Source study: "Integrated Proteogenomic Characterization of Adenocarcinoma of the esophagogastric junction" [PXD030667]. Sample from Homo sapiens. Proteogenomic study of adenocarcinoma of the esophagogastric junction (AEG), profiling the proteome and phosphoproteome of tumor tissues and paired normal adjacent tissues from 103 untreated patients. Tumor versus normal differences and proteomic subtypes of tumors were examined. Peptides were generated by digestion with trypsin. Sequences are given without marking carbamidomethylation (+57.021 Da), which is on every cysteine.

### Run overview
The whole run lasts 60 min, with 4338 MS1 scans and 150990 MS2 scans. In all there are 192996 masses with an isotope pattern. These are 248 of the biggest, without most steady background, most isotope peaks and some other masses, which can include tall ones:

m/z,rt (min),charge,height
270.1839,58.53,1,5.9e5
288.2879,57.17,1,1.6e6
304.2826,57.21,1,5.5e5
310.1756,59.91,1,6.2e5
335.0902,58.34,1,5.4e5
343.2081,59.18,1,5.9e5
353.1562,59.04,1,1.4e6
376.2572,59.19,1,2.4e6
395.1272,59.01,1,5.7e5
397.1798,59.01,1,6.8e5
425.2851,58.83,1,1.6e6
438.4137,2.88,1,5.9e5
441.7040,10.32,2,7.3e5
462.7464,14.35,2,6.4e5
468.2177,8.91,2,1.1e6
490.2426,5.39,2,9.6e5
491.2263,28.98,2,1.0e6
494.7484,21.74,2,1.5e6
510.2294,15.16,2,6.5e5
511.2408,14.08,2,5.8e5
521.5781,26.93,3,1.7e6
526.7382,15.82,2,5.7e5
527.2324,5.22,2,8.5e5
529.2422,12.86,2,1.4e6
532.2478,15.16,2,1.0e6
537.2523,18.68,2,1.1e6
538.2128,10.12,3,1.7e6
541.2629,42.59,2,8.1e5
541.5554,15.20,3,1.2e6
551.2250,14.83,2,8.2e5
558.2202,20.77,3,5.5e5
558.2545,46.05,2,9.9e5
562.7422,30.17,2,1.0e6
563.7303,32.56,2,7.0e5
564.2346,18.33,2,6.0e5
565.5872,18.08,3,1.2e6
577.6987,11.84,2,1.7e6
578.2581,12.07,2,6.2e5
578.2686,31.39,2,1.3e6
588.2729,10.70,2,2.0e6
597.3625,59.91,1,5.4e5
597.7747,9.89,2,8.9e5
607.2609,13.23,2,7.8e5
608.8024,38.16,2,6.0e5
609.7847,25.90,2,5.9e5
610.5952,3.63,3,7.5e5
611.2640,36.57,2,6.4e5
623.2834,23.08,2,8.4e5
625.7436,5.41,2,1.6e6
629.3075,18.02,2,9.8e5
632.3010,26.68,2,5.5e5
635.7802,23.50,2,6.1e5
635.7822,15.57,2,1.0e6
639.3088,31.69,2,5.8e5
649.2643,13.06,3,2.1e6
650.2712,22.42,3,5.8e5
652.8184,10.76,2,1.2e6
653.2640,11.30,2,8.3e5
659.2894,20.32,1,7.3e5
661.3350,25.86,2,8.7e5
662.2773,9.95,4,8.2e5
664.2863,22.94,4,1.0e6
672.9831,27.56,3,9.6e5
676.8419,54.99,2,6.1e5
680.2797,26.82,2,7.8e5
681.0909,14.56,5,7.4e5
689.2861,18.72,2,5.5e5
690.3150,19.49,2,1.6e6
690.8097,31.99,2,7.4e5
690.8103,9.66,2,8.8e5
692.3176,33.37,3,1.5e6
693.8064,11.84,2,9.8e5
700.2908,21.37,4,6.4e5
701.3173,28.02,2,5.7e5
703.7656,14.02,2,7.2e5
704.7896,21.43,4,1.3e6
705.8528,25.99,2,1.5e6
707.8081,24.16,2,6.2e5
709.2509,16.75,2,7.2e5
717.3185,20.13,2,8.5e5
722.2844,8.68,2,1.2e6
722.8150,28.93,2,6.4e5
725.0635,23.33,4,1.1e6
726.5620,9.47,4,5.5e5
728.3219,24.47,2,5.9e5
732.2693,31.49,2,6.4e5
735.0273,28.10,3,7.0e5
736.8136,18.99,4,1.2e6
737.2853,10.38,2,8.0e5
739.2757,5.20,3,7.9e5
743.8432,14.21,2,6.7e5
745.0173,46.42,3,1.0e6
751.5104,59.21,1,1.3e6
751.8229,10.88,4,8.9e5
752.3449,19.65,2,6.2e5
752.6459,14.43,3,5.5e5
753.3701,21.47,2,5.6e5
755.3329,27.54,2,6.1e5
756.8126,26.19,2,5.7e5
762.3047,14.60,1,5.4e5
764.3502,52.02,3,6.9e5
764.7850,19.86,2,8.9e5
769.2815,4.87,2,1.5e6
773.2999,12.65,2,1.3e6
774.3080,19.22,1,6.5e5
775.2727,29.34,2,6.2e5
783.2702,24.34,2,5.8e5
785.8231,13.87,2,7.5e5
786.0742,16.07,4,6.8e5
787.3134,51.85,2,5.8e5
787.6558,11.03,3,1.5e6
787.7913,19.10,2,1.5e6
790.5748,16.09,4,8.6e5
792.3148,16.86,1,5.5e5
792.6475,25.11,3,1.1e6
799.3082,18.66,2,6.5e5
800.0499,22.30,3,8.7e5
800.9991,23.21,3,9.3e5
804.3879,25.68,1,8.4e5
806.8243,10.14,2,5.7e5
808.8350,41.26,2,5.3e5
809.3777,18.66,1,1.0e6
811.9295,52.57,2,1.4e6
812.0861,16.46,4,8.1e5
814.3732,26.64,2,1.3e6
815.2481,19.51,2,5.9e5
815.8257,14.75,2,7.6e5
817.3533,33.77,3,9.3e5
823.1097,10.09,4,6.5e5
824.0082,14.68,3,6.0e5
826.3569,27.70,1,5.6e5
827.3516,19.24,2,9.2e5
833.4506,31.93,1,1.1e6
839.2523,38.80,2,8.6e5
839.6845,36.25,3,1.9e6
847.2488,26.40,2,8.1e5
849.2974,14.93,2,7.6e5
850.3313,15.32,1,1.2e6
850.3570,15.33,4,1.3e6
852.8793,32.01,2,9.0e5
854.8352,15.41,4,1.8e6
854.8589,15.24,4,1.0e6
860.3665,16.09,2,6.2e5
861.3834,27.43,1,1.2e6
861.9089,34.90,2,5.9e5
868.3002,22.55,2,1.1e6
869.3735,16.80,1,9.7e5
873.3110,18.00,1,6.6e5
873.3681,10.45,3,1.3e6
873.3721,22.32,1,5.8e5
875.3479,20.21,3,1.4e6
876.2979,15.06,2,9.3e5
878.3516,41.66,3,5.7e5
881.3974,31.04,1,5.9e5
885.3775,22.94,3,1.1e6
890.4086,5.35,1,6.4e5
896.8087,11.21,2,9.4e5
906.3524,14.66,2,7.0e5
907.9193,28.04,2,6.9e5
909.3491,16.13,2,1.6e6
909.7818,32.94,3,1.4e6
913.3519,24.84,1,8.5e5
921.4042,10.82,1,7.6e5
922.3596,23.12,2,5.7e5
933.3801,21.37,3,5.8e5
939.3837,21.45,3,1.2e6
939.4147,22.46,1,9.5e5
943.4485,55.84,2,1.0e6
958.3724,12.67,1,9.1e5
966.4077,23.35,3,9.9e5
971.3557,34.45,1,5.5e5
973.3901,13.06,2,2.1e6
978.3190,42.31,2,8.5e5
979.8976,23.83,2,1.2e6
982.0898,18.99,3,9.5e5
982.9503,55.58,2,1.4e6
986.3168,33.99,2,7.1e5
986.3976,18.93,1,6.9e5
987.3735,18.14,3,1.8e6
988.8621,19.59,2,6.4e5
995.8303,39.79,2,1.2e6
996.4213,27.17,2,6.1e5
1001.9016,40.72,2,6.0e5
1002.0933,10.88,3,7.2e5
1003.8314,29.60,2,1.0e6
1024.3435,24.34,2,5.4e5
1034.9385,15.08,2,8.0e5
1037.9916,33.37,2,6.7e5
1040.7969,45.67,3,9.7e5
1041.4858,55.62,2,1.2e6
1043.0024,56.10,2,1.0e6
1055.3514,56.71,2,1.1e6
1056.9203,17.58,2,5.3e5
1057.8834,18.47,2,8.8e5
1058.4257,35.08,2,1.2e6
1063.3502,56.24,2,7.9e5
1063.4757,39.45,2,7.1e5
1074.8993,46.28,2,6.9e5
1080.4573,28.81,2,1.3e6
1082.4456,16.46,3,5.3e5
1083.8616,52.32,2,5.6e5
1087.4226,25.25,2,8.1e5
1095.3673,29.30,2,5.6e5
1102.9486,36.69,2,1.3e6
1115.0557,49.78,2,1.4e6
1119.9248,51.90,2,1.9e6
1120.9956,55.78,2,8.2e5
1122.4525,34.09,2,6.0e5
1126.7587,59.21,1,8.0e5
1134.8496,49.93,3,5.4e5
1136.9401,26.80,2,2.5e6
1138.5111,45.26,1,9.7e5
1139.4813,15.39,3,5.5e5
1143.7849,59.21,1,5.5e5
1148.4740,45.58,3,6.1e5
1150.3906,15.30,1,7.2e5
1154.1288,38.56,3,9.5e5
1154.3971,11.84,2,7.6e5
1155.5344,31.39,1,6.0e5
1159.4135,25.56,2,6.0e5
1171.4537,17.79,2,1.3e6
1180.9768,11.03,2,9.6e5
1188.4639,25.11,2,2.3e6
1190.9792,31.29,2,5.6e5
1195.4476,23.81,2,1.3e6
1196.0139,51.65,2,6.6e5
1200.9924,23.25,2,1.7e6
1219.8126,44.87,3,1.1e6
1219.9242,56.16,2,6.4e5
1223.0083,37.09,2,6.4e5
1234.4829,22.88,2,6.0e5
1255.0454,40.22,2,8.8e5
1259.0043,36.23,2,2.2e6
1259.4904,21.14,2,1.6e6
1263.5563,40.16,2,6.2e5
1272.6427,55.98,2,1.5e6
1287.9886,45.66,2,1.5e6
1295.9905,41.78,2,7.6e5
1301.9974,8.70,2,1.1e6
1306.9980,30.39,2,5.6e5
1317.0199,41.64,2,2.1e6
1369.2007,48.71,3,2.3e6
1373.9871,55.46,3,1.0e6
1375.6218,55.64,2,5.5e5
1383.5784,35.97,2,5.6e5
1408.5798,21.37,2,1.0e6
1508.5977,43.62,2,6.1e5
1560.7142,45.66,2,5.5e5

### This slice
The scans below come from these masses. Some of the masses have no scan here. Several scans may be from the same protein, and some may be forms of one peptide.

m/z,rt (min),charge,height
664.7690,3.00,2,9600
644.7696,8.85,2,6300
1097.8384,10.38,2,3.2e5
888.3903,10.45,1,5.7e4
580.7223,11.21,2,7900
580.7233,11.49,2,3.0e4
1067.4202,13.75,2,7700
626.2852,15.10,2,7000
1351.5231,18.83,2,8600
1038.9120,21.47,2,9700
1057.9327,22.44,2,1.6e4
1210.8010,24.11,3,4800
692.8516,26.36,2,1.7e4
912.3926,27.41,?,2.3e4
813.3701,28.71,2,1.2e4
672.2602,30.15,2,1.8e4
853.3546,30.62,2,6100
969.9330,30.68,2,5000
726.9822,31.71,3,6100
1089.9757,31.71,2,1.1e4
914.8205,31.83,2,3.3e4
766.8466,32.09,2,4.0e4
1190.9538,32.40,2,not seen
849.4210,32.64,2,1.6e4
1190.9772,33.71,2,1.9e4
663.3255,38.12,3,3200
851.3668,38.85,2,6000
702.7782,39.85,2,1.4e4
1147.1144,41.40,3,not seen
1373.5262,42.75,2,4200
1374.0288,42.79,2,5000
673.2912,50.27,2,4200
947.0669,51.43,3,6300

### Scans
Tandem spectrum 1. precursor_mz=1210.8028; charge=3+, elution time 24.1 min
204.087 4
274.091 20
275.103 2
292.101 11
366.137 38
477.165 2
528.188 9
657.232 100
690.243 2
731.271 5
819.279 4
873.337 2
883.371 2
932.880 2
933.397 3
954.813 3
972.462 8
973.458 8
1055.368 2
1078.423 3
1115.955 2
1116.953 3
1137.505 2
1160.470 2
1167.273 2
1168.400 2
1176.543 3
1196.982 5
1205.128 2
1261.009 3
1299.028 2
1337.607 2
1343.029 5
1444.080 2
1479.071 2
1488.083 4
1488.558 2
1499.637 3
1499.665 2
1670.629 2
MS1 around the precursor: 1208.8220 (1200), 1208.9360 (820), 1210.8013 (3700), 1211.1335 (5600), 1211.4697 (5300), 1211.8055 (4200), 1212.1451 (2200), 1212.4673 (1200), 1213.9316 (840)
Potential peptides: unassigned

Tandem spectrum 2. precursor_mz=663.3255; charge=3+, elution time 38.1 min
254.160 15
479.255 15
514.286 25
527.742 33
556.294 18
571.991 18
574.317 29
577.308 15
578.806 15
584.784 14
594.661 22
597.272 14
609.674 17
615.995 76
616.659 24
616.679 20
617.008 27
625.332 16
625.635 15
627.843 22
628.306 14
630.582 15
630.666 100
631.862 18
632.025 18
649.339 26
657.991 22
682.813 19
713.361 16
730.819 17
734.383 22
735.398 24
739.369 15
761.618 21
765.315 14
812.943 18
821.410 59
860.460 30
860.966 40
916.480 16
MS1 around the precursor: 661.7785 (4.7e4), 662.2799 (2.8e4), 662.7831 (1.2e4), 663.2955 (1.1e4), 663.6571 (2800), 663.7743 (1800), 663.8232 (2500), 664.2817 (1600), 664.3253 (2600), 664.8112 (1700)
Potential peptides:
  ST(+79.97)PGLRPQHLSGLEM(+15.99)IR (55%)
  S(+79.97)TPGLRPQHLSGLEM(+15.99)IR (30%)
Protein: RNA 3'-terminal phosphate cyclase (RTCA, O00442)
Assignments under the best match: 527.742 is b9++, 578.806 is b11-H3PO4++, 630.666 is prec-H3PO4+++, 734.383 is y6+, 821.410 is y7+, 860.460 is y15++, 860.966 is y15++ 13C, 916.480 is y8-H2O+

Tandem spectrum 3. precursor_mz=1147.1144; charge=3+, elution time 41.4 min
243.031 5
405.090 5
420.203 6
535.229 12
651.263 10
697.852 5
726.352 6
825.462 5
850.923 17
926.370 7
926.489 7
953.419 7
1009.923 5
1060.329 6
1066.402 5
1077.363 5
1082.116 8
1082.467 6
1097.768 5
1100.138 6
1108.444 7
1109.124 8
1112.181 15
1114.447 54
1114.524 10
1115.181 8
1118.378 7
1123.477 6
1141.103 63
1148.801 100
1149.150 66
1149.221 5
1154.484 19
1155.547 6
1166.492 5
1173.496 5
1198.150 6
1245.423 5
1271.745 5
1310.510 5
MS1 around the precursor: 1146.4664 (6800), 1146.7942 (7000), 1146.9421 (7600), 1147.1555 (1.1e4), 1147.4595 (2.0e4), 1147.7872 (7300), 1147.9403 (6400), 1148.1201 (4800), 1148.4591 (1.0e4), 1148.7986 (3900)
Potential peptides:
  ELHENVLDKELEENDS(+79.97)ENS(+79.97)EFEDDGSEK (60%)
Protein: 17S U2 SnRNP complex component HTATSF1 (HTATSF1, O43719), if the peptide is right
Assignments: 420.203 is y4+, 535.229 is y5+, 926.370 is y8+, 1060.329 is y17++, 1114.447 is prec-H3PO4+++, 1141.103 is prec-H2O+++, 1245.423 is y20++

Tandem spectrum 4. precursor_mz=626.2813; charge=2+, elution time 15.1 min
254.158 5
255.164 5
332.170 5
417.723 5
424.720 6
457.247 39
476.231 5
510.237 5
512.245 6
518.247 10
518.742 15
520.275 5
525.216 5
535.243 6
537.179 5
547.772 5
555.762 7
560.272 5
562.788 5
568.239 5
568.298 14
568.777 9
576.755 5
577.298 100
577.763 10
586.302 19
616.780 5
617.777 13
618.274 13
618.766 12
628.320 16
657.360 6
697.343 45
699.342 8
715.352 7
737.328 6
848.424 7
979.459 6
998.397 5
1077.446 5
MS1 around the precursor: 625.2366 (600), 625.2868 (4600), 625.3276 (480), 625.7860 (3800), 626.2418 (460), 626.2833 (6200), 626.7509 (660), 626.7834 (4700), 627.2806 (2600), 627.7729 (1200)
Potential peptides:
  RPCTIS(+79.97)PGQR (95%)
Protein: Protein CBFA2T1 (RUNX1T1, Q06455)
Assignments: 254.158 is b2+, 457.247 is y4+, 577.298 is prec-H3PO4++, 628.320 is b5+, 697.343 is b6-H3PO4+, 737.328 is y6+, 979.459 is b9-H3PO4+, 998.397 is y8+, 1077.446 is b9+

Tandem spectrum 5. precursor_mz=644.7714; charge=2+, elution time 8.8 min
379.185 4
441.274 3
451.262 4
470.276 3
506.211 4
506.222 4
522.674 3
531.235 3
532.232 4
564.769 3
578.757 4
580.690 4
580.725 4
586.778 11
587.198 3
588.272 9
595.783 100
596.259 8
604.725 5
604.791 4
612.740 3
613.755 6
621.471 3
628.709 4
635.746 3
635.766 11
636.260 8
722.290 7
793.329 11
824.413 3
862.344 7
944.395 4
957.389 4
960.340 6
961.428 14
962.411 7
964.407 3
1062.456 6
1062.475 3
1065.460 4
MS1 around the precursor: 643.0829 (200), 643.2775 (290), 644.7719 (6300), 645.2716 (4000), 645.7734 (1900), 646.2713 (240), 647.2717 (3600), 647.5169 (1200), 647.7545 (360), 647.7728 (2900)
Potential peptides:
  KTVS(+79.97)ASESEDR (99%)
Protein: Cell cycle progression protein 1 (CCPG1, Q9ULG6)
Assignments: 506.222 is y4+, 580.725 is y10++, 595.783 is prec-H3PO4++, 635.766 is prec-H2O++, 636.260 is prec-NH3++, 722.290 is y6+, 793.329 is y7+, 862.344 is y8-H3PO4+, 960.340 is y8+, 961.428 is y9-H3PO4+, 1062.475 is y10-H3PO4+

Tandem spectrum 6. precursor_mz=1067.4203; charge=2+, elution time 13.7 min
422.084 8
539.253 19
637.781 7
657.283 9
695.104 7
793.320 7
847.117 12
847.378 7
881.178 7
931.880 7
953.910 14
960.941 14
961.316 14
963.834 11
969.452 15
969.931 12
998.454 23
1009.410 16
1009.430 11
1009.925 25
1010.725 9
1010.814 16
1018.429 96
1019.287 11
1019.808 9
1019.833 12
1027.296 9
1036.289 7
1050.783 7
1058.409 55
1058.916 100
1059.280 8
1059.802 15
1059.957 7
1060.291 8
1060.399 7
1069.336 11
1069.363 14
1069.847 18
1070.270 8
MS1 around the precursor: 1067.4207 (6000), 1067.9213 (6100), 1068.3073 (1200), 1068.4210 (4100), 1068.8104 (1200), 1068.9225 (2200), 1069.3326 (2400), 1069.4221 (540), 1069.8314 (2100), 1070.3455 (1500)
Potential peptides:
  ESEEGNPVRGS(+79.97)EEDS(+79.97)PKK (50%)
  ES(+79.97)EEGNPVRGSEEDS(+79.97)PKK (5%)
Protein: 17S U2 SnRNP complex component HTATSF1 (HTATSF1, O43719), if the peptide is right
Assignments under the best match: 539.253 is y4+, 793.320 is y13-NH3++, 953.910 is y17-H3PO4++, 998.454 is b9+, 1018.429 is prec-H3PO4++, 1058.409 is prec-H2O++, 1058.916 is prec-NH3++

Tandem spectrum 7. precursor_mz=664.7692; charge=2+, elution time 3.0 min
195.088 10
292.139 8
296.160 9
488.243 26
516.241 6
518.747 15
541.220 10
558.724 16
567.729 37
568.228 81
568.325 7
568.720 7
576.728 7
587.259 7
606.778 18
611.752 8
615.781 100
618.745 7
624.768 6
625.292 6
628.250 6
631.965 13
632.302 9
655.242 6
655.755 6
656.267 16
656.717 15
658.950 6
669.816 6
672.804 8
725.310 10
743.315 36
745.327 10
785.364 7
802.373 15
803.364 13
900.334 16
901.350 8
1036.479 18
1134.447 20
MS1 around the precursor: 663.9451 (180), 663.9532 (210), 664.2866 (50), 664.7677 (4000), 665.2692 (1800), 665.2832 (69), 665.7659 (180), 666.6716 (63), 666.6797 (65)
Potential peptides:
  GHPHSASS(+79.97)PSER (95%)
Protein: Condensin complex subunit 2 (NCAPH, Q15003)
Assignments: 195.088 is b2+, 292.139 is b3+, 488.243 is y4+, 518.747 is y10-H3PO4++, 558.724 is y10-H2O++, 567.729 is y10++, 568.720 is b11-H2O++, 587.259 is b6+, 615.781 is prec-H3PO4++, 655.242 is y5+, 655.755 is prec-H2O++, 656.267 is prec-NH3++, 743.315 is b8-H3PO4+, 802.373 is y8-H3PO4+, 900.334 is y8+, 1036.479 is y10-H3PO4+, 1134.447 is y10+

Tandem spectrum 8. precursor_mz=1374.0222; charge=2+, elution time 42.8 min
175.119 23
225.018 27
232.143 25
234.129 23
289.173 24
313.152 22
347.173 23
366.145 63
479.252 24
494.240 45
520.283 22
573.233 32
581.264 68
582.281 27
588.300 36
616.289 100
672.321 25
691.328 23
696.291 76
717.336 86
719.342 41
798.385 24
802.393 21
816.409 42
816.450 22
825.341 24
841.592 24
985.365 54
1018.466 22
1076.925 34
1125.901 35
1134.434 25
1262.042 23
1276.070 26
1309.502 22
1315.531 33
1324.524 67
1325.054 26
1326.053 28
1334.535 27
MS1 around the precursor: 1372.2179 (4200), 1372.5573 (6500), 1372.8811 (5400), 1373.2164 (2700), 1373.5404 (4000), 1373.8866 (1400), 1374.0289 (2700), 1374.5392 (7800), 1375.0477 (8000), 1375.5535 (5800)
Potential peptides:
  AMYLHTVSDCDT(+79.97)SSICEDSFDGR as its M+1 isotope (35%)
  AMYLHTVSDCDTS(+79.97)SICEDSFDGR as its M+1 isotope (30%)
  AMYLHTVSDCDTSS(+79.97)ICEDSFDGR as its M+1 isotope (20%)
  AMYLHTVS(+79.97)DCDTSSICEDSFDGR as its M+1 isotope (10%)
Protein: Scavenger receptor class A member 5 (SCARA5, Q6ZMJ2)
Assignments under the best match: 175.119 is y1+, 232.143 is y2+, 347.173 is y3+, 366.145 is b3+, 494.240 is y4+, 581.264 is y5+, 588.300 is a5+, 616.289 is b5+, 696.291 is y6+, 717.336 is b6+, 798.385 is b7-H2O+, 816.409 is b7+, 825.341 is y7+, 985.365 is y8+, 1018.466 is b9+, 1125.901 is y19-NH3++, 1134.434 is y19++, 1324.524 is prec-H3PO4++

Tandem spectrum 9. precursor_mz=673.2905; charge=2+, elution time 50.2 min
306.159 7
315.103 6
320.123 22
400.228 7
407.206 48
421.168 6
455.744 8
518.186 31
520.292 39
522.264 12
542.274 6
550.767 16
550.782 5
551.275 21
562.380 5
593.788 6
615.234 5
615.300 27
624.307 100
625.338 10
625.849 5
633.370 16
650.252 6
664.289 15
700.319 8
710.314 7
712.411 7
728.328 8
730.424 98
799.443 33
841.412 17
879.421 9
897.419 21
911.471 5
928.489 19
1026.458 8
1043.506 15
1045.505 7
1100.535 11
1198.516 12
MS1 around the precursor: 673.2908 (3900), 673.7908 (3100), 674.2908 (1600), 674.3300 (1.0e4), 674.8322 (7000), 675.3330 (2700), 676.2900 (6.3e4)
Potential peptides:
  FGDES(+79.97)PLLTMR (99%)
Protein: BTB/POZ domain-containing protein 7 (BTBD7, Q9P203)
Assignments: 306.159 is y2+, 320.123 is b3+, 400.228 is y7-H3PO4++, 407.206 is y3+, 518.186 is b5-H3PO4+, 520.292 is y4+, 522.264 is y9-H3PO4++, 550.767 is y10-H3PO4++, 615.234 is b6-H3PO4+, 624.307 is prec-H3PO4++, 633.370 is y5+, 664.289 is prec-H2O++, 712.411 is y6-H2O+, 728.328 is b7-H3PO4+, 730.424 is y6+, 799.443 is y7-H3PO4+, 841.412 is b8-H3PO4+, 879.421 is y7-H2O+, 897.419 is y7+, 928.489 is y8-H3PO4+, 1026.458 is y8+, 1043.506 is y9-H3PO4+, 1100.535 is y10-H3PO4+, 1198.516 is y10+

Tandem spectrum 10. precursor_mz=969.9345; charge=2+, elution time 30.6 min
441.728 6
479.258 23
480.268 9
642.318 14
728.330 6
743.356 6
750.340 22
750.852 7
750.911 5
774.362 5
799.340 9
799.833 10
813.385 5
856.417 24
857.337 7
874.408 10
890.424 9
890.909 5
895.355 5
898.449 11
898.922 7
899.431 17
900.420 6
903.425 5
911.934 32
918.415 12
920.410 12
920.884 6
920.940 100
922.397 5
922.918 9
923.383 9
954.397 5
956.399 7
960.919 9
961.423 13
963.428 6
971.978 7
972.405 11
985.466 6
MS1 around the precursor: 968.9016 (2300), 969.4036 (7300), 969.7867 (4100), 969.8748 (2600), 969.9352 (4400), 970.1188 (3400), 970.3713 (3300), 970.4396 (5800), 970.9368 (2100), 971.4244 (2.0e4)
Potential peptides:
  ELVHYQQSPGEDTS(+79.97)LR (60%)
  ELVHYQQSPGEDT(+79.97)SLR (30%)
Protein: Unconventional myosin-Vb (MYO5B, Q9ULV0)
Assignments under the best match: 479.258 is b4+, 642.318 is b5+, 750.340 is y13-H3PO4++, 799.340 is y13++, 856.417 is y8-H3PO4+, 857.337 is y7+, 898.449 is b7+, 920.940 is prec-H3PO4++, 954.397 is y8+, 960.919 is prec-H2O++, 961.423 is prec-NH3++, 985.466 is b8+

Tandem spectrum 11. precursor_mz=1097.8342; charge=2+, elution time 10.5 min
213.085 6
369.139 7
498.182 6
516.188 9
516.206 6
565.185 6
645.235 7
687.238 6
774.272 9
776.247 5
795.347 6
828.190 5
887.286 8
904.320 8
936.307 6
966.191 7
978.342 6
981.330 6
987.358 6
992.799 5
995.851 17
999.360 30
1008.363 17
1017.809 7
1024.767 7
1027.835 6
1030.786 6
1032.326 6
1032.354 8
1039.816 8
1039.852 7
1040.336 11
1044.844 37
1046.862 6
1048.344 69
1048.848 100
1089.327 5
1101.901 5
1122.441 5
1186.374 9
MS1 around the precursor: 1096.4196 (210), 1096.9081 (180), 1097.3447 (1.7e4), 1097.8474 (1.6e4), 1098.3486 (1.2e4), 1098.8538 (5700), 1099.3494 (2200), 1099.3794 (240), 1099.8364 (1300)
Potential peptides: not identified

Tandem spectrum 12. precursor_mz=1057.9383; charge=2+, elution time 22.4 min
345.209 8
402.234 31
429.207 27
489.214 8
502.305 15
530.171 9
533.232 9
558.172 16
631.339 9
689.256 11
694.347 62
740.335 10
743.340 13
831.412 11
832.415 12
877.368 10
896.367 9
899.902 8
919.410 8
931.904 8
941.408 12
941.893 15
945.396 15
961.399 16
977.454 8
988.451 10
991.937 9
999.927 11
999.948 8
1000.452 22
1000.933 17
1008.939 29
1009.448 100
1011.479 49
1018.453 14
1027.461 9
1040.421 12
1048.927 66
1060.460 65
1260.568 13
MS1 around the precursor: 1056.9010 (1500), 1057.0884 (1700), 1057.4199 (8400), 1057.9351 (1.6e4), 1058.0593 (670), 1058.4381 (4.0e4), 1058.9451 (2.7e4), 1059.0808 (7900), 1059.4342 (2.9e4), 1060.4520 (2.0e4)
Potential peptides:
  ESEDDLNKES(+79.97)EEEVGPTK (60%)
Protein: 17S U2 SnRNP complex component HTATSF1 (HTATSF1, O43719), if the peptide is right
Assignments: 345.209 is y3+, 402.234 is y4+, 558.172 is b5-H2O+, 689.256 is b6+, 1008.939 is prec-H3PO4++, 1048.927 is prec-H2O++, 1060.460 is b9+

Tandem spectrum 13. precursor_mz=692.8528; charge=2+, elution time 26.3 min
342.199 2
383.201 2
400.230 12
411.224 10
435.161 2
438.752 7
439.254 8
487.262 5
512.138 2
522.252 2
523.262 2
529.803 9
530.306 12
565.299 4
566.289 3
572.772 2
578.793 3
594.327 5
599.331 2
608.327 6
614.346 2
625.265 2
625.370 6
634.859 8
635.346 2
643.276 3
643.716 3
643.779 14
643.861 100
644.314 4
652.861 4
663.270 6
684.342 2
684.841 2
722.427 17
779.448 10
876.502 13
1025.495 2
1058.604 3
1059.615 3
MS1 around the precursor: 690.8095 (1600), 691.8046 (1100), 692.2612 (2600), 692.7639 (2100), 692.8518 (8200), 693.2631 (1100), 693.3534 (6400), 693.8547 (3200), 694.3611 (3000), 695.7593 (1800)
Potential peptides:
  VELS(+79.97)PGPPKPAGR (99%)
Protein: Pseudouridylate synthase RPUSD2 (RPUSD2, Q8IZ73)
Assignments: 342.199 is b3+, 383.201 is y4-NH3+, 400.230 is y4+, 411.224 is b4-H3PO4+, 435.161 is int. LS(+79.97)PG, 438.752 is y9++, 439.254 is y9++ 13C, 522.252 is y10++, 529.803 is y11-H3PO4++, 530.306 is y11-H3PO4++ 13C, 565.299 is b6-H3PO4+, 578.793 is y11++, 594.327 is y12-H3PO4++, 625.370 is y6+, 643.861 is prec-H3PO4++, 663.270 is b6+, 684.342 is prec-NH3++, 684.841 is prec-NH3++ 13C, 722.427 is y7+, 779.448 is y8+, 876.502 is y9+, 1025.495 is y10-H2O+, 1058.604 is y11-H3PO4+, 1059.615 is y11-H3PO4+ 13C

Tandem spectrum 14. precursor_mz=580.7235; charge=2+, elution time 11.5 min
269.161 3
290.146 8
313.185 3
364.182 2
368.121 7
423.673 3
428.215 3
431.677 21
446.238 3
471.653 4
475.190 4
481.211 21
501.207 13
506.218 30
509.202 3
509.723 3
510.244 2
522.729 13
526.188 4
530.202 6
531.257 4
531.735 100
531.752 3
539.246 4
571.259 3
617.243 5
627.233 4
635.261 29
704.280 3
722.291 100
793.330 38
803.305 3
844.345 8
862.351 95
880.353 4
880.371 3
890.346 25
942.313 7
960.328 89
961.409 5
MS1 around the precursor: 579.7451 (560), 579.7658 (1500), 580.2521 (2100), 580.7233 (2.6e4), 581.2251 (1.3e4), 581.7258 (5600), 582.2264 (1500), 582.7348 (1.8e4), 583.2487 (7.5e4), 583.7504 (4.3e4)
Compared with scan 5, the neutral mass is about 128.10 Da lighter. Recurring here: scan 5's y4+, y6+, y7+ and y8+.
Potential peptides:
  TVS(+79.97)ASESEDR (99%)
Protein: Cell cycle progression protein 1 (CCPG1, Q9ULG6)
Assignments: 290.146 is y2+, 368.121 is b3+, 428.215 is b5-H3PO4+, 431.677 is y8-H3PO4++, 481.211 is y9-H3PO4++, 506.218 is y4+, 526.188 is b5+, 530.202 is y9++, 531.735 is prec-H3PO4++, 635.261 is y5+, 704.280 is y6-H2O+, 722.291 is y6+, 793.330 is y7+, 862.351 is y8-H3PO4+, 942.313 is y8-H2O+, 960.328 is y8+

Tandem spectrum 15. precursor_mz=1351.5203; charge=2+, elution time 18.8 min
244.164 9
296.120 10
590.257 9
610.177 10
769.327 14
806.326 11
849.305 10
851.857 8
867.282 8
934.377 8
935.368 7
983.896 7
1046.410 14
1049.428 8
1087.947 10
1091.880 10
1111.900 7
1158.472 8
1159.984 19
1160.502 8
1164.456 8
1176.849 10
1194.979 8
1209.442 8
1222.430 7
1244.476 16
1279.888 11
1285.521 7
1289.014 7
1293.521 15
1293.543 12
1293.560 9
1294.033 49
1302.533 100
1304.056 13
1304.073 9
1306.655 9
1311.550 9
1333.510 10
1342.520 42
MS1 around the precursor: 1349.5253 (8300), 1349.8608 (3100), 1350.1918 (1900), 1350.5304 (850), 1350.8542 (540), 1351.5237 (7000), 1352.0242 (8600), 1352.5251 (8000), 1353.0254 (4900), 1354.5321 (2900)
Potential peptides:
  ESS(+79.97)PEKEAEEGCPEKESEEGCPK (75%)
  ES(+79.97)SPEKEAEEGCPEKESEEGCPK (15%)
Protein: 17S U2 SnRNP complex component HTATSF1 (HTATSF1, O43719)
Assignments under the best match: 244.164 is y2+, 590.257 is y5+, 610.177 is b5+, 769.327 is b7-H3PO4+, 806.326 is y7+, 849.305 is b7-H2O+, 935.368 is y8+, 1159.984 is y20++, 1302.533 is prec-H3PO4++, 1342.520 is prec-H2O++

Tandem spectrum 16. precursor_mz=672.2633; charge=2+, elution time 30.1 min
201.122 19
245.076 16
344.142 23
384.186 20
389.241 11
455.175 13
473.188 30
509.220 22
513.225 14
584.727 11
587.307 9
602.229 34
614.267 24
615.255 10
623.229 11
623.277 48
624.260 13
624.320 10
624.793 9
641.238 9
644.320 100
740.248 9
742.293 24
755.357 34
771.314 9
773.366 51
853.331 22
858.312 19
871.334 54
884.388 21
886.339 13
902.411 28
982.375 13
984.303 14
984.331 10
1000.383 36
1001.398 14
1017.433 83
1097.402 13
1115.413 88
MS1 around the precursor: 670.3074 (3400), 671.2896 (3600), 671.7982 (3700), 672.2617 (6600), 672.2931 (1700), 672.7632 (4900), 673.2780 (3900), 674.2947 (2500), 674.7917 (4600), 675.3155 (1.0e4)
Potential peptides:
  DLDEEGS(+79.97)EKEL (99%)
Protein: 17S U2 SnRNP complex component HTATSF1 (HTATSF1, O43719)
Assignments: 201.122 is a2+, 245.076 is int. DE, 344.142 is b3+, 389.241 is y3+, 455.175 is b4-H2O+, 473.188 is b4+, 509.220 is y9-H3PO4++, 587.307 is y5-H3PO4+, 602.229 is b5+, 623.277 is prec-H3PO4++, 641.238 is b6-H2O+, 644.320 is y6-H3PO4+, 742.293 is y6+, 773.366 is y7-H3PO4+, 853.331 is y7-H2O+, 871.334 is y7+, 902.411 is y8-H3PO4+, 982.375 is y8-H2O+, 1000.383 is y8+, 1017.433 is y9-H3PO4+, 1097.402 is y9-H2O+, 1115.413 is y9+

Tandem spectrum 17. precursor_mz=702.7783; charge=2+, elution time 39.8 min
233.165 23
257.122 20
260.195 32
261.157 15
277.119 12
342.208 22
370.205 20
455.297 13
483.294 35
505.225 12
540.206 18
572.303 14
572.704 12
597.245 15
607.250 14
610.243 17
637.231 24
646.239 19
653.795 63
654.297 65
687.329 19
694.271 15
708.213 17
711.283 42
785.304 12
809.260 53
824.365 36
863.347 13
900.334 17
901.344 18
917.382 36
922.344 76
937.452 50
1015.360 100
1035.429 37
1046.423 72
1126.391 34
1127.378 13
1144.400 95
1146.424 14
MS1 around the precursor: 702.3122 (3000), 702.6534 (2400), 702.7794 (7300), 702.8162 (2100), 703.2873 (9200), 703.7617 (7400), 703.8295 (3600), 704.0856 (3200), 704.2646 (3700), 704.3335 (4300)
Potential peptides:
  LFEDDDS(+79.97)NEKL (99%)
Protein: 17S U2 SnRNP complex component HTATSF1 (HTATSF1, O43719)
Assignments: 233.165 is a2+, 260.195 is y2+, 261.157 is b2+, 277.119 is int. FE, 505.225 is b4+, 572.303 is y5-H3PO4+, 572.704 is y9++, 597.245 is y10-H3PO4++, 637.231 is b10++, 646.239 is y10++, 653.795 is prec-H3PO4++, 654.297 is prec-H3PO4++ 13C, 687.329 is y6-H3PO4+, 694.271 is prec-NH3++, 785.304 is y6+, 900.334 is y7+, 901.344 is y7+ 13C, 917.382 is y8-H3PO4+, 1015.360 is y8+, 1046.423 is y9-H3PO4+, 1126.391 is y9-H2O+, 1144.400 is y9+

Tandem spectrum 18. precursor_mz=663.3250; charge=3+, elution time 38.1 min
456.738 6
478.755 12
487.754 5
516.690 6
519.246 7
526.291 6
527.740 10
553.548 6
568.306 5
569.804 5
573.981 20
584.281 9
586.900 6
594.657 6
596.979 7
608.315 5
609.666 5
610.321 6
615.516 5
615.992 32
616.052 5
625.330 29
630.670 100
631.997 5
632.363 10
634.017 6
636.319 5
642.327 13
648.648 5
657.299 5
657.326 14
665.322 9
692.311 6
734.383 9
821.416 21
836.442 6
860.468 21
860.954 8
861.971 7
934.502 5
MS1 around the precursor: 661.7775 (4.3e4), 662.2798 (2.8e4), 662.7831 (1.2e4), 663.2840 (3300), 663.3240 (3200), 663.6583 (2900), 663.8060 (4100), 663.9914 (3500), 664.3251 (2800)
Potential peptides:
  ST(+79.97)PGLRPQHLSGLEM(+15.99)IR (55%)
  S(+79.97)TPGLRPQHLSGLEM(+15.99)IR (35%)
Protein: RNA 3'-terminal phosphate cyclase (RTCA, O00442)
Assignments under the best match: 478.755 is b9-H3PO4++, 527.740 is b9++, 573.981 is y15+++, 584.281 is b10++, 630.670 is prec-H3PO4+++, 657.326 is prec-H2O+++, 692.311 is b6+, 734.383 is y6+, 821.416 is y7+, 860.468 is y15++, 934.502 is y8+

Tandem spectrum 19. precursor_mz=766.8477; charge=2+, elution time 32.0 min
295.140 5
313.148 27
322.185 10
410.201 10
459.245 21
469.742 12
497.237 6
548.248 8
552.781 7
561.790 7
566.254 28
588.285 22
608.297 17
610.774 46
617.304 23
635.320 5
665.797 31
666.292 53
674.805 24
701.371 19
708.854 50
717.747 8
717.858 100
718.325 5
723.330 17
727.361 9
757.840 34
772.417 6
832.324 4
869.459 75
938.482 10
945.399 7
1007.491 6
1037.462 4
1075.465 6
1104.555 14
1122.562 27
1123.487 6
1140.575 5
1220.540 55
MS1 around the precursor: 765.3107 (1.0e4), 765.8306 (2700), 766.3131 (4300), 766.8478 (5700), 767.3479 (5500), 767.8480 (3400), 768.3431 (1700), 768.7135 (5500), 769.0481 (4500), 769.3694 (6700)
Potential peptides:
  SPQPSS(+79.97)PALEHFR (99%)
Protein: Transient receptor potential cation channel subfamily M member 4 (TRPM4, Q8TD43)
Assignments: 295.140 is b3-H2O+, 313.148 is b3+, 322.185 is y2+, 410.201 is b4+, 459.245 is y3+, 469.742 is y8-H3PO4++, 497.237 is b5+, 561.790 is y10-H3PO4++, 566.254 is b6-H3PO4+, 588.285 is y4+, 610.774 is y10++, 665.797 is y11-H2O++, 666.292 is y11-NH3++, 674.805 is y11++, 701.371 is y5+, 717.858 is prec-H3PO4++, 723.330 is y12++, 757.840 is prec-H2O++, 772.417 is y6+, 832.324 is b8+, 869.459 is y7+, 938.482 is y8-H3PO4+, 945.399 is b9+, 1122.562 is y10-H3PO4+, 1123.487 is y9+, 1220.540 is y10+

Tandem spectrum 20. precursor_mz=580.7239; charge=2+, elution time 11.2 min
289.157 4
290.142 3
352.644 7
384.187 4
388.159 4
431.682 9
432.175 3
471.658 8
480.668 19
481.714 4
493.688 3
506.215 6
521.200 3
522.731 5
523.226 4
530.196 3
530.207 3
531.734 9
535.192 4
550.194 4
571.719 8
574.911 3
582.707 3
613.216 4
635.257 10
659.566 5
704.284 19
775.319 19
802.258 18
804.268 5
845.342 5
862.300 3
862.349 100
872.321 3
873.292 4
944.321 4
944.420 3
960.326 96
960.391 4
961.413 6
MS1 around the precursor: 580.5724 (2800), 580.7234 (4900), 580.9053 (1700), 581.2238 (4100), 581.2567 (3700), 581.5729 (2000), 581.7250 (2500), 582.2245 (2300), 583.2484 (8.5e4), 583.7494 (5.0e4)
The same precursor as scan 14 and at about the same time. A modification may sit on another residue here, which would move the fragments between the two sites. Recurring here: scan 14's y2+, y4+, y5+, y8+ and y9++.
Potential peptides:
  TVSAS(+79.97)ESEDR (99%)
Protein: Cell cycle progression protein 1 (CCPG1, Q9ULG6)
Assignments: 290.142 is y2+, 352.644 is y6-H3PO4++, 388.159 is y7-H3PO4++, 431.682 is y8-H3PO4++, 471.658 is y8-H2O++, 480.668 is y8++, 506.215 is y4+, 521.200 is y9-H2O++, 530.207 is y9++, 531.734 is prec-H3PO4++, 571.719 is prec-H2O++, 635.257 is y5+, 704.284 is y6-H3PO4+, 775.319 is y7-H3PO4+, 802.258 is y6+, 862.349 is y8-H3PO4+, 873.292 is y7+, 960.326 is y8+, 961.413 is y9-H3PO4+

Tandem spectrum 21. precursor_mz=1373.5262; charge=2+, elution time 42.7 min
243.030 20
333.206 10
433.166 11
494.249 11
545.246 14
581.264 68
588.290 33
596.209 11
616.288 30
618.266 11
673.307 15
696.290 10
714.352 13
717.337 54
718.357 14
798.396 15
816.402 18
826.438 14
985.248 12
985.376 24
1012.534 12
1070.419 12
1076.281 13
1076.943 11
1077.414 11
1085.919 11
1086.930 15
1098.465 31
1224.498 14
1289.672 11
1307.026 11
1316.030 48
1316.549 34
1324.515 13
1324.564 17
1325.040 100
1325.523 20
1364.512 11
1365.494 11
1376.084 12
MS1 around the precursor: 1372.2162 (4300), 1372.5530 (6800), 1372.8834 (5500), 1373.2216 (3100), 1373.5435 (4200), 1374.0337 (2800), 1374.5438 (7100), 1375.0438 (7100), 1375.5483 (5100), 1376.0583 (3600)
Potential peptides:
  AMYLHTVS(+79.97)DCDTSSICEDSFDGR (45%)
  AMYLHTVSDCDTSS(+79.97)ICEDSFDGR (20%)
  AMYLHTVSDCDTS(+79.97)SICEDSFDGR (10%)
  AMYLHTVSDCDT(+79.97)SSICEDSFDGR (10%)
Protein: Scavenger receptor class A member 5 (SCARA5, Q6ZMJ2)
Assignments under the best match: 581.264 is y5+, 588.290 is a5+, 616.288 is b5+, 696.290 is y6+, 717.337 is b6+, 798.396 is b7-H2O+, 816.402 is b7+, 985.376 is y8+, 1324.515 is prec-H3PO4++, 1364.512 is prec-H2O++

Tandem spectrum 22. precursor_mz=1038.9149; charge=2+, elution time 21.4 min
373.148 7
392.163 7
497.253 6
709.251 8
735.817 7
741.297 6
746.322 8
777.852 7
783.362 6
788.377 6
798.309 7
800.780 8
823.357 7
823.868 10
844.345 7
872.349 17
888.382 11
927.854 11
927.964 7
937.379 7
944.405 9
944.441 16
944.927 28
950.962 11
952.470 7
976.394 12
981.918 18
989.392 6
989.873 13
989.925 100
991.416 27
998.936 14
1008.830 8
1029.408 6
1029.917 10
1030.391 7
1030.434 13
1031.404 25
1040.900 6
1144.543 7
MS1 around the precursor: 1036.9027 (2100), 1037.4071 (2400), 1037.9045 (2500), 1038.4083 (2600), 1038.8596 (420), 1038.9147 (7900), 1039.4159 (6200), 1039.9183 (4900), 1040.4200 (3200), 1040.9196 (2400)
Potential peptides:
  GFEGSCS(+79.97)QKESEEGNPVR (25%)
  GFEGSCSQKES(+79.97)EEGNPVR (20%)
  GFEGS(+79.97)CSQKESEEGNPVR (15%)
Protein: 17S U2 SnRNP complex component HTATSF1 (HTATSF1, O43719), if the peptide is right
Assignments under the best match: 373.148 is b4-H2O+, 783.362 is y7-NH3+, 823.357 is y15-H3PO4++, 872.349 is y15++, 927.854 is y16-H2O++, 989.925 is prec-H3PO4++, 1029.917 is prec-H2O++, 1030.391 is prec-NH3++, 1144.543 is y10+

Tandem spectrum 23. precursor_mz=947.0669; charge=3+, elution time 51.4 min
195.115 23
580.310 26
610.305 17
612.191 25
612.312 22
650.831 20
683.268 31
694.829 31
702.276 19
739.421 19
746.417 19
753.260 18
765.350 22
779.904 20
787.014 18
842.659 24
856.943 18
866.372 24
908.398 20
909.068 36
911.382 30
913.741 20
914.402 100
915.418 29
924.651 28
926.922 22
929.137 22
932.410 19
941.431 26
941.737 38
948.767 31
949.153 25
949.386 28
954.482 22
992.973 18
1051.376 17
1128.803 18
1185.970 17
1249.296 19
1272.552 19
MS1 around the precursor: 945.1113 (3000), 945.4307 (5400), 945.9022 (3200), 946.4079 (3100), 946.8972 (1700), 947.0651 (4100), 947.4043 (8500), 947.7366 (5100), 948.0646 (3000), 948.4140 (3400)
Potential peptides:
  DSS(+79.97)LEVLHEMDDYGNTPLHCAVEK (30%)
  DS(+79.97)SLEVLHEMDDYGNTPLHCAVEK (30%)
  PRSSRPSSSQS(+79.97)TEGMEGAGGNGSSNVHV (5%)
Protein: Transient receptor potential cation channel subfamily A member 1 (TRPA1, O75762), if the peptide is right
Assignments under the best match: 612.191 is b5+, 694.829 is y12++, 866.372 is y15-H2O++, 914.402 is prec-H3PO4+++

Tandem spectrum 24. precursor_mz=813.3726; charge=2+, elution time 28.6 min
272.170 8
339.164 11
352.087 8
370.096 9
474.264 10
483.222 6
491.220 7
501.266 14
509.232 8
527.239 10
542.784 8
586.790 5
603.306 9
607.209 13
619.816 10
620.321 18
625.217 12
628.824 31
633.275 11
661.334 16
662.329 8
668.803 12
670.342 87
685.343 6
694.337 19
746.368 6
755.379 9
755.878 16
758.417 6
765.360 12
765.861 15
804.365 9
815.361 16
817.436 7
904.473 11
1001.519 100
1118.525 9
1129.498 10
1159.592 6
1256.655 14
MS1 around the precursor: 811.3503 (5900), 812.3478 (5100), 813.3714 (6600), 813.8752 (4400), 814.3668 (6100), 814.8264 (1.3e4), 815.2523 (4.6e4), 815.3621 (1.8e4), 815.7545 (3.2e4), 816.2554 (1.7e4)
Potential peptides:
  STT(+79.97)PGTPSTIETTPR (85%)
  S(+79.97)TTPGTPSTIETTPR (10%)
Protein: Protein CBFA2T1 (RUNX1T1, Q06455)
Assignments under the best match: 272.170 is y2+, 352.087 is b3-H2O+, 370.096 is b3+, 474.264 is y4+, 501.266 is y9++, 527.239 is b6-H3PO4+, 542.784 is y10-H2O++, 603.306 is y5+, 607.209 is b6-H2O+, 619.816 is y12-H2O++, 620.321 is y12-NH3++, 625.217 is b6+, 628.824 is y12++, 670.342 is y13-H3PO4++, 804.365 is prec-H2O++, 817.436 is y7+, 904.473 is y8+, 1001.519 is y9+, 1159.592 is y11+, 1256.655 is y12+

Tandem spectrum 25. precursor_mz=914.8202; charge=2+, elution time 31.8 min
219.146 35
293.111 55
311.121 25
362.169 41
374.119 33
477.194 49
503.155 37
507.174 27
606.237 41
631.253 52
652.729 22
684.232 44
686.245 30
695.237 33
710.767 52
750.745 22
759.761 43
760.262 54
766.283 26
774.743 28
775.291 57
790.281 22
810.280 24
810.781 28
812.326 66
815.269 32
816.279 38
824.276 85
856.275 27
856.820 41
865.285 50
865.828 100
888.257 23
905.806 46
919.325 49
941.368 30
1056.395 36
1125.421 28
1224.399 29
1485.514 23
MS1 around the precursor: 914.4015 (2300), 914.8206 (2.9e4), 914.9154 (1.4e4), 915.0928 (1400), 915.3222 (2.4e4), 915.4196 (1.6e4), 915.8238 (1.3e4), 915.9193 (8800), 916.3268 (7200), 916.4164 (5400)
Potential peptides:
  VFDDES(+79.97)DEKEDEEY (99%)
Protein: 17S U2 SnRNP complex component HTATSF1 (HTATSF1, O43719)
Assignments: 219.146 is a2+, 293.111 is y2-H2O+, 311.121 is y2+, 362.169 is b3+, 374.119 is int. EDE, 477.194 is b4+, 503.155 is int. EDEE, 606.237 is b5+, 684.232 is y5+, 695.237 is b11++, 710.767 is b12-H3PO4++, 750.745 is b12-H2O++, 759.761 is b12++, 760.262 is b12++ 13C, 775.291 is b13-H3PO4++, 790.281 is b7-H3PO4+, 812.326 is y6+, 815.269 is b13-H2O++, 824.276 is b13++, 856.275 is y13-H2O++, 865.285 is y13++, 865.828 is prec-H3PO4++, 888.257 is b7+, 905.806 is prec-H2O++, 919.325 is b8-H3PO4+, 941.368 is y7+, 1056.395 is y8+, 1125.421 is y9-H3PO4+

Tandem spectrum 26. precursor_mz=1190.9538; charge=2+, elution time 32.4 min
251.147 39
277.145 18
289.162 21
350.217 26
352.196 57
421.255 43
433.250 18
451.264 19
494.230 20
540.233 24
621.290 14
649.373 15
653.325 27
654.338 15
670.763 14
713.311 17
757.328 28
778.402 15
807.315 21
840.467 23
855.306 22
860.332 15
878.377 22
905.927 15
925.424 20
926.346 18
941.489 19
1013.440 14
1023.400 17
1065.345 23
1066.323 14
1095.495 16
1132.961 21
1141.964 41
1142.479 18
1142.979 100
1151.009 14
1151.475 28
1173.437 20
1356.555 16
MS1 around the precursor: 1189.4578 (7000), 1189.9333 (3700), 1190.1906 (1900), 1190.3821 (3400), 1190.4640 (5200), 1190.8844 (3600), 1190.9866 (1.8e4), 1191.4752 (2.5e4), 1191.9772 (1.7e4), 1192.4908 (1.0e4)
Potential peptides:
  LHTVSDCDTSSICEDS(+79.97)FDGR (65%)
Protein: Scavenger receptor class A member 5 (SCARA5, Q6ZMJ2), if the peptide is right
Assignments: 251.147 is b2+, 352.196 is b3+, 433.250 is b4-H2O+, 451.264 is b4+, 494.230 is y4+, 653.325 is b6+, 807.315 is y7-H3PO4+, 1065.345 is y8+, 1141.964 is prec-H3PO4++

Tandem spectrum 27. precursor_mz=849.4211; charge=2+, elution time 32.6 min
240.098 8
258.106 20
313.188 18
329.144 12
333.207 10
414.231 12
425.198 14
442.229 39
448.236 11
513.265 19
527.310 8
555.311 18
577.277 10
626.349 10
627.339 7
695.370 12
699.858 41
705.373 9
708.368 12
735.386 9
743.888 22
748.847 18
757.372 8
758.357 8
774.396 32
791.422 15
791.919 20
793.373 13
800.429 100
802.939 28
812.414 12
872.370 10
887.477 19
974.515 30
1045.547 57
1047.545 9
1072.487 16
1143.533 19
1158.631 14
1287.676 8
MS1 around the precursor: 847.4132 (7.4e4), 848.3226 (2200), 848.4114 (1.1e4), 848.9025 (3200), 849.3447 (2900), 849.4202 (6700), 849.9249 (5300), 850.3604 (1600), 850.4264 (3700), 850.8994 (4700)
Potential peptides:
  IAQEIASLS(+79.97)KEDVSK (99%)
Protein: RalA-binding protein 1 (RALBP1, Q15311)
Assignments: 240.098 is int. QE-H2O, 258.106 is int. QE, 313.188 is b3+, 329.144 is int. AQE, 333.207 is y3+, 414.231 is a4+, 425.198 is b4-NH3+, 442.229 is b4+, 448.236 is y4+, 555.311 is b5+, 577.277 is y5+, 626.349 is b6+, 695.370 is b7-H2O+, 705.373 is y6+, 708.368 is y13-H3PO4++, 743.888 is y14-H3PO4++, 748.847 is y13-NH3++, 757.372 is y13++, 774.396 is y7-H3PO4+, 800.429 is prec-H3PO4++, 872.370 is y7+, 887.477 is y8-H3PO4+, 974.515 is y9-H3PO4+, 1045.547 is y10-H3PO4+, 1072.487 is y9+, 1143.533 is y10+, 1158.631 is y11-H3PO4+, 1287.676 is y12-H3PO4+

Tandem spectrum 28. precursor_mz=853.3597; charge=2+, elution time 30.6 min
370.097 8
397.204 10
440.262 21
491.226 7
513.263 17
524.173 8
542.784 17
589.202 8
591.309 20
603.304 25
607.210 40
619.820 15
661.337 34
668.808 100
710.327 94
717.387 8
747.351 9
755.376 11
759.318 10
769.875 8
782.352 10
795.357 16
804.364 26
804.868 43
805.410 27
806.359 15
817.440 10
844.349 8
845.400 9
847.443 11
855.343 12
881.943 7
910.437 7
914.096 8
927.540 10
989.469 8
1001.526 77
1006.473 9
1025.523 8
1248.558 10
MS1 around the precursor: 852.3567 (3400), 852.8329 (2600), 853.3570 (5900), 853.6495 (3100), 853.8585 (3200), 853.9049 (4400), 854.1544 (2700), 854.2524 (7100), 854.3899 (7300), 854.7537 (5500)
Relative to scan 24, this peptide measures about 79.97 Da heavier. The peaks in common include that scan's b3+, y5+, y7+ and y9+. Moved by the same mass, divided by the ion's charge: that scan's y12++ to 668.808.
Potential peptides:
  STT(+79.97)PGT(+79.97)PSTIETTPR (85%)
Protein: Protein CBFA2T1 (RUNX1T1, Q06455)
Assignments: 370.097 is b3+, 524.173 is b5+, 542.784 is y10-H3PO4++, 603.304 is y5+, 607.210 is b6-H3PO4+, 619.820 is y12-H3PO4++, 668.808 is y12++, 710.327 is y13-H3PO4++, 759.318 is y13++, 804.364 is prec-H3PO4++, 804.868 is prec-H3PO4++ 13C, 817.440 is y7+, 844.349 is prec-H2O++, 1001.526 is y9+

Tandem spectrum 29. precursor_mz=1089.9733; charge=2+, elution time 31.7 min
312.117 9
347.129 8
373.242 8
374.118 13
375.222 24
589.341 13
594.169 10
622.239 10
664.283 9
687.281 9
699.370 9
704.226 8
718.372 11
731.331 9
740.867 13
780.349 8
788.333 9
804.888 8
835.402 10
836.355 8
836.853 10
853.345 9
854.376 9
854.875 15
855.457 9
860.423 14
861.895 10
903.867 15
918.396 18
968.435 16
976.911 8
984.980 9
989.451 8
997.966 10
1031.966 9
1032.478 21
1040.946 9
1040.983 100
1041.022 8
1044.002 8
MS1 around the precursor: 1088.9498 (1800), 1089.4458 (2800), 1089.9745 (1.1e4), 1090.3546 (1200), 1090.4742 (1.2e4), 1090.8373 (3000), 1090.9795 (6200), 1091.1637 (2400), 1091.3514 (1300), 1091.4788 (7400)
Potential peptides:
  DLDEEGS(+79.97)EKELHENVLDK (90%)
Protein: 17S U2 SnRNP complex component HTATSF1 (HTATSF1, O43719)
Assignments: 374.118 is int. DEE, 375.222 is y3+, 699.370 is y6-H2O+, 780.349 is y13-H2O++, 804.888 is y14-H3PO4++, 853.345 is b14++, 918.396 is y15++, 1032.478 is y17++, 1040.983 is prec-H3PO4++

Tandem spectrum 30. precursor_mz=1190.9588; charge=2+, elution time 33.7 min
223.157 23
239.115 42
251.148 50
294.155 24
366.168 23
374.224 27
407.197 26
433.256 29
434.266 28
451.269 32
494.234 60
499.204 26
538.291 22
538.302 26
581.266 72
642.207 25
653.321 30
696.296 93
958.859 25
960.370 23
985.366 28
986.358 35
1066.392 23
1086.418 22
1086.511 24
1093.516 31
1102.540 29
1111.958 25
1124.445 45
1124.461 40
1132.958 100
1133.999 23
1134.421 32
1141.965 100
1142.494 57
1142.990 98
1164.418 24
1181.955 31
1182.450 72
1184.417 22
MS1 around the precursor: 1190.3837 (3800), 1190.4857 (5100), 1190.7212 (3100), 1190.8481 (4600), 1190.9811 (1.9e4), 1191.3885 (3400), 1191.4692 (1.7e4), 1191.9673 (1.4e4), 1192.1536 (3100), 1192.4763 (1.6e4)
Potential peptides:
  LHTVSDCDTSS(+79.97)ICEDSFDGR (40%)
  LHTVSDCDTS(+79.97)SICEDSFDGR (20%)
  LHTVSDCDT(+79.97)SSICEDSFDGR (20%)
  LHTVS(+79.97)DCDTSSICEDSFDGR (5%)
Protein: Scavenger receptor class A member 5 (SCARA5, Q6ZMJ2)
Assignments under the best match: 223.157 is a2+, 239.115 is int. HT, 251.148 is b2+, 433.256 is b4-H2O+, 451.269 is b4+, 494.234 is y4+, 538.302 is b5+, 581.266 is y5+, 653.321 is b6+, 696.296 is y6+, 985.366 is y8+, 1066.392 is b18-H2O++, 1134.421 is y19++, 1141.965 is prec-H3PO4++, 1181.955 is prec-H2O++, 1182.450 is prec-NH3++

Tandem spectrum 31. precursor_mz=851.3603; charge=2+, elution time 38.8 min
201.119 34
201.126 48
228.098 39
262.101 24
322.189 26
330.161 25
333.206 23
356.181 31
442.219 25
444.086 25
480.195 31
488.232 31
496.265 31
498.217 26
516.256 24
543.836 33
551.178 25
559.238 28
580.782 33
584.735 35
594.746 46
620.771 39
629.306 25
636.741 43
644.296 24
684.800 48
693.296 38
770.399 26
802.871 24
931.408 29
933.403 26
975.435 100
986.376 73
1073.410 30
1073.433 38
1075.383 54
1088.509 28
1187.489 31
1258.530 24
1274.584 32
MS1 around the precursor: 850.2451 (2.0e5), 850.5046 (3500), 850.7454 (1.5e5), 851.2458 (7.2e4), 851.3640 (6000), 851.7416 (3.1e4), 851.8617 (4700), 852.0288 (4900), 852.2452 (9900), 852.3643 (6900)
Potential peptides:
  SLEDALSSDTS(+79.97)GHFR (50%)
  SLEDALSSDT(+79.97)SGHFR (25%)
  SLEDALSS(+79.97)DTSGHFR (10%)
Protein: Annexin A6 (ANXA6, P08133)
Assignments under the best match: 201.126 is b2+, 322.189 is y2+, 330.161 is b3+, 442.219 is y3-NH3+, 498.217 is b5-H2O+, 584.735 is y10-H2O++, 629.306 is b6+, 975.435 is y9-H3PO4+, 986.376 is y8+, 1073.410 is y9+, 1088.509 is y10-H3PO4+, 1274.584 is y12-H3PO4+

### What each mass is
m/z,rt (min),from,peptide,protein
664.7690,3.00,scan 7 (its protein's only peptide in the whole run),GHPHSASS(+79.97)PSER,NCAPH (rests on one peptide)
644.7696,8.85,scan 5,KTVS(+79.97)ASESEDR,CCPG1
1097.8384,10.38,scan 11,unlabelled,-
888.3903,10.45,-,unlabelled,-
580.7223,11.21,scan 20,TVSAS(+79.97)ESEDR,CCPG1
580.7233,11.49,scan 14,TVS(+79.97)ASESEDR,CCPG1
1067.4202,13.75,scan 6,ESEEGNPVRGS(+79.97)EEDS(+79.97)PKK (uncertain),"HTATSF1, if the peptide is right"
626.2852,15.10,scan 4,RPCTIS(+79.97)PGQR,RUNX1T1
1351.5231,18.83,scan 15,ESS(+79.97)PEKEAEEGCPEKESEEGCPK (site uncertain),HTATSF1
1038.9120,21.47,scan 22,GFEGSCS(+79.97)QKESEEGNPVR (only a guess),"HTATSF1, if the peptide is right"
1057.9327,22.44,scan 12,ESEDDLNKES(+79.97)EEEVGPTK (uncertain),"HTATSF1, if the peptide is right"
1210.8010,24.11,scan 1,unlabelled,-
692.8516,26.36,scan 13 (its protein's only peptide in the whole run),VELS(+79.97)PGPPKPAGR,RPUSD2 (rests on one peptide)
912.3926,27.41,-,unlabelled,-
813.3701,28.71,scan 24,STT(+79.97)PGTPSTIETTPR (site uncertain),RUNX1T1
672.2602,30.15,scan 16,DLDEEGS(+79.97)EKEL,HTATSF1
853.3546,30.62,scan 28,STT(+79.97)PGT(+79.97)PSTIETTPR,RUNX1T1
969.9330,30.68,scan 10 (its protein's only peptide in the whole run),ELVHYQQSPGEDTS(+79.97)LR (site uncertain),MYO5B (rests on one peptide)
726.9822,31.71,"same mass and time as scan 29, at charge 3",DLDEEGS(+79.97)EKELHENVLDK,HTATSF1
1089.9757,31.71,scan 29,DLDEEGS(+79.97)EKELHENVLDK,HTATSF1
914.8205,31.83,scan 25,VFDDES(+79.97)DEKEDEEY,HTATSF1
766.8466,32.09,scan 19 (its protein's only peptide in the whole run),SPQPSS(+79.97)PALEHFR,TRPM4 (rests on one peptide)
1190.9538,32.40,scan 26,LHTVSDCDTSSICEDS(+79.97)FDGR (uncertain),"SCARA5, if the peptide is right"
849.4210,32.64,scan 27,IAQEIASLS(+79.97)KEDVSK,RALBP1
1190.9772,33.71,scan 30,LHTVSDCDTSS(+79.97)ICEDSFDGR (site uncertain),SCARA5
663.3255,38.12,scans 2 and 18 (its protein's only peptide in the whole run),ST(+79.97)PGLRPQHLSGLEM(+15.99)IR (site uncertain),RTCA (rests on one peptide)
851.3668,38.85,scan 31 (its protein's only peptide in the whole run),SLEDALSSDTS(+79.97)GHFR (site uncertain),ANXA6 (rests on one peptide)
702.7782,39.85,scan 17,LFEDDDS(+79.97)NEKL,HTATSF1
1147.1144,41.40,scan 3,ELHENVLDKELEENDS(+79.97)ENS(+79.97)EFEDDGSEK (uncertain),"HTATSF1, if the peptide is right"
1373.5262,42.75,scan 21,AMYLHTVS(+79.97)DCDTSSICEDSFDGR (site uncertain),SCARA5
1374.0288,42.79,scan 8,AMYLHTVSDCDT(+79.97)SSICEDSFDGR as its M+1 isotope (site uncertain),SCARA5
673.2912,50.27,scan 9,FGDES(+79.97)PLLTMR,BTBD7
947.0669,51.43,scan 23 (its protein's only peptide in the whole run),DSS(+79.97)LEVLHEMDDYGNTPLHCAVEK (only a guess),"TRPA1, if the peptide is right (rests on one peptide)"

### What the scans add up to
- Scans 4, 24 and 28: 2 peptides of Protein CBFA2T1 (RUNX1T1, Q06455). These scans cover residues 266-275 and 590-604 of its 604 residues.
- Scans 5, 14 and 20: 2 peptides of Cell cycle progression protein 1 (CCPG1, Q9ULG6). These scans cover residues 183-193 of its 757 residues.
- Scans 8, 21 and 30: 2 peptides of Scavenger receptor class A member 5 (SCARA5, Q6ZMJ2). These scans cover residues 5-27 of its 495 residues. Scan 26 may belong here too.
- Scans 15, 16, 17, 25 and 29: 5 peptides of 17S U2 SnRNP complex component HTATSF1 (HTATSF1, O43719). These scans cover residues 451-473, 573-590, 637-650 and 696-706 of its 755 residues. Scans 3, 6, 12 and 22 may belong here too.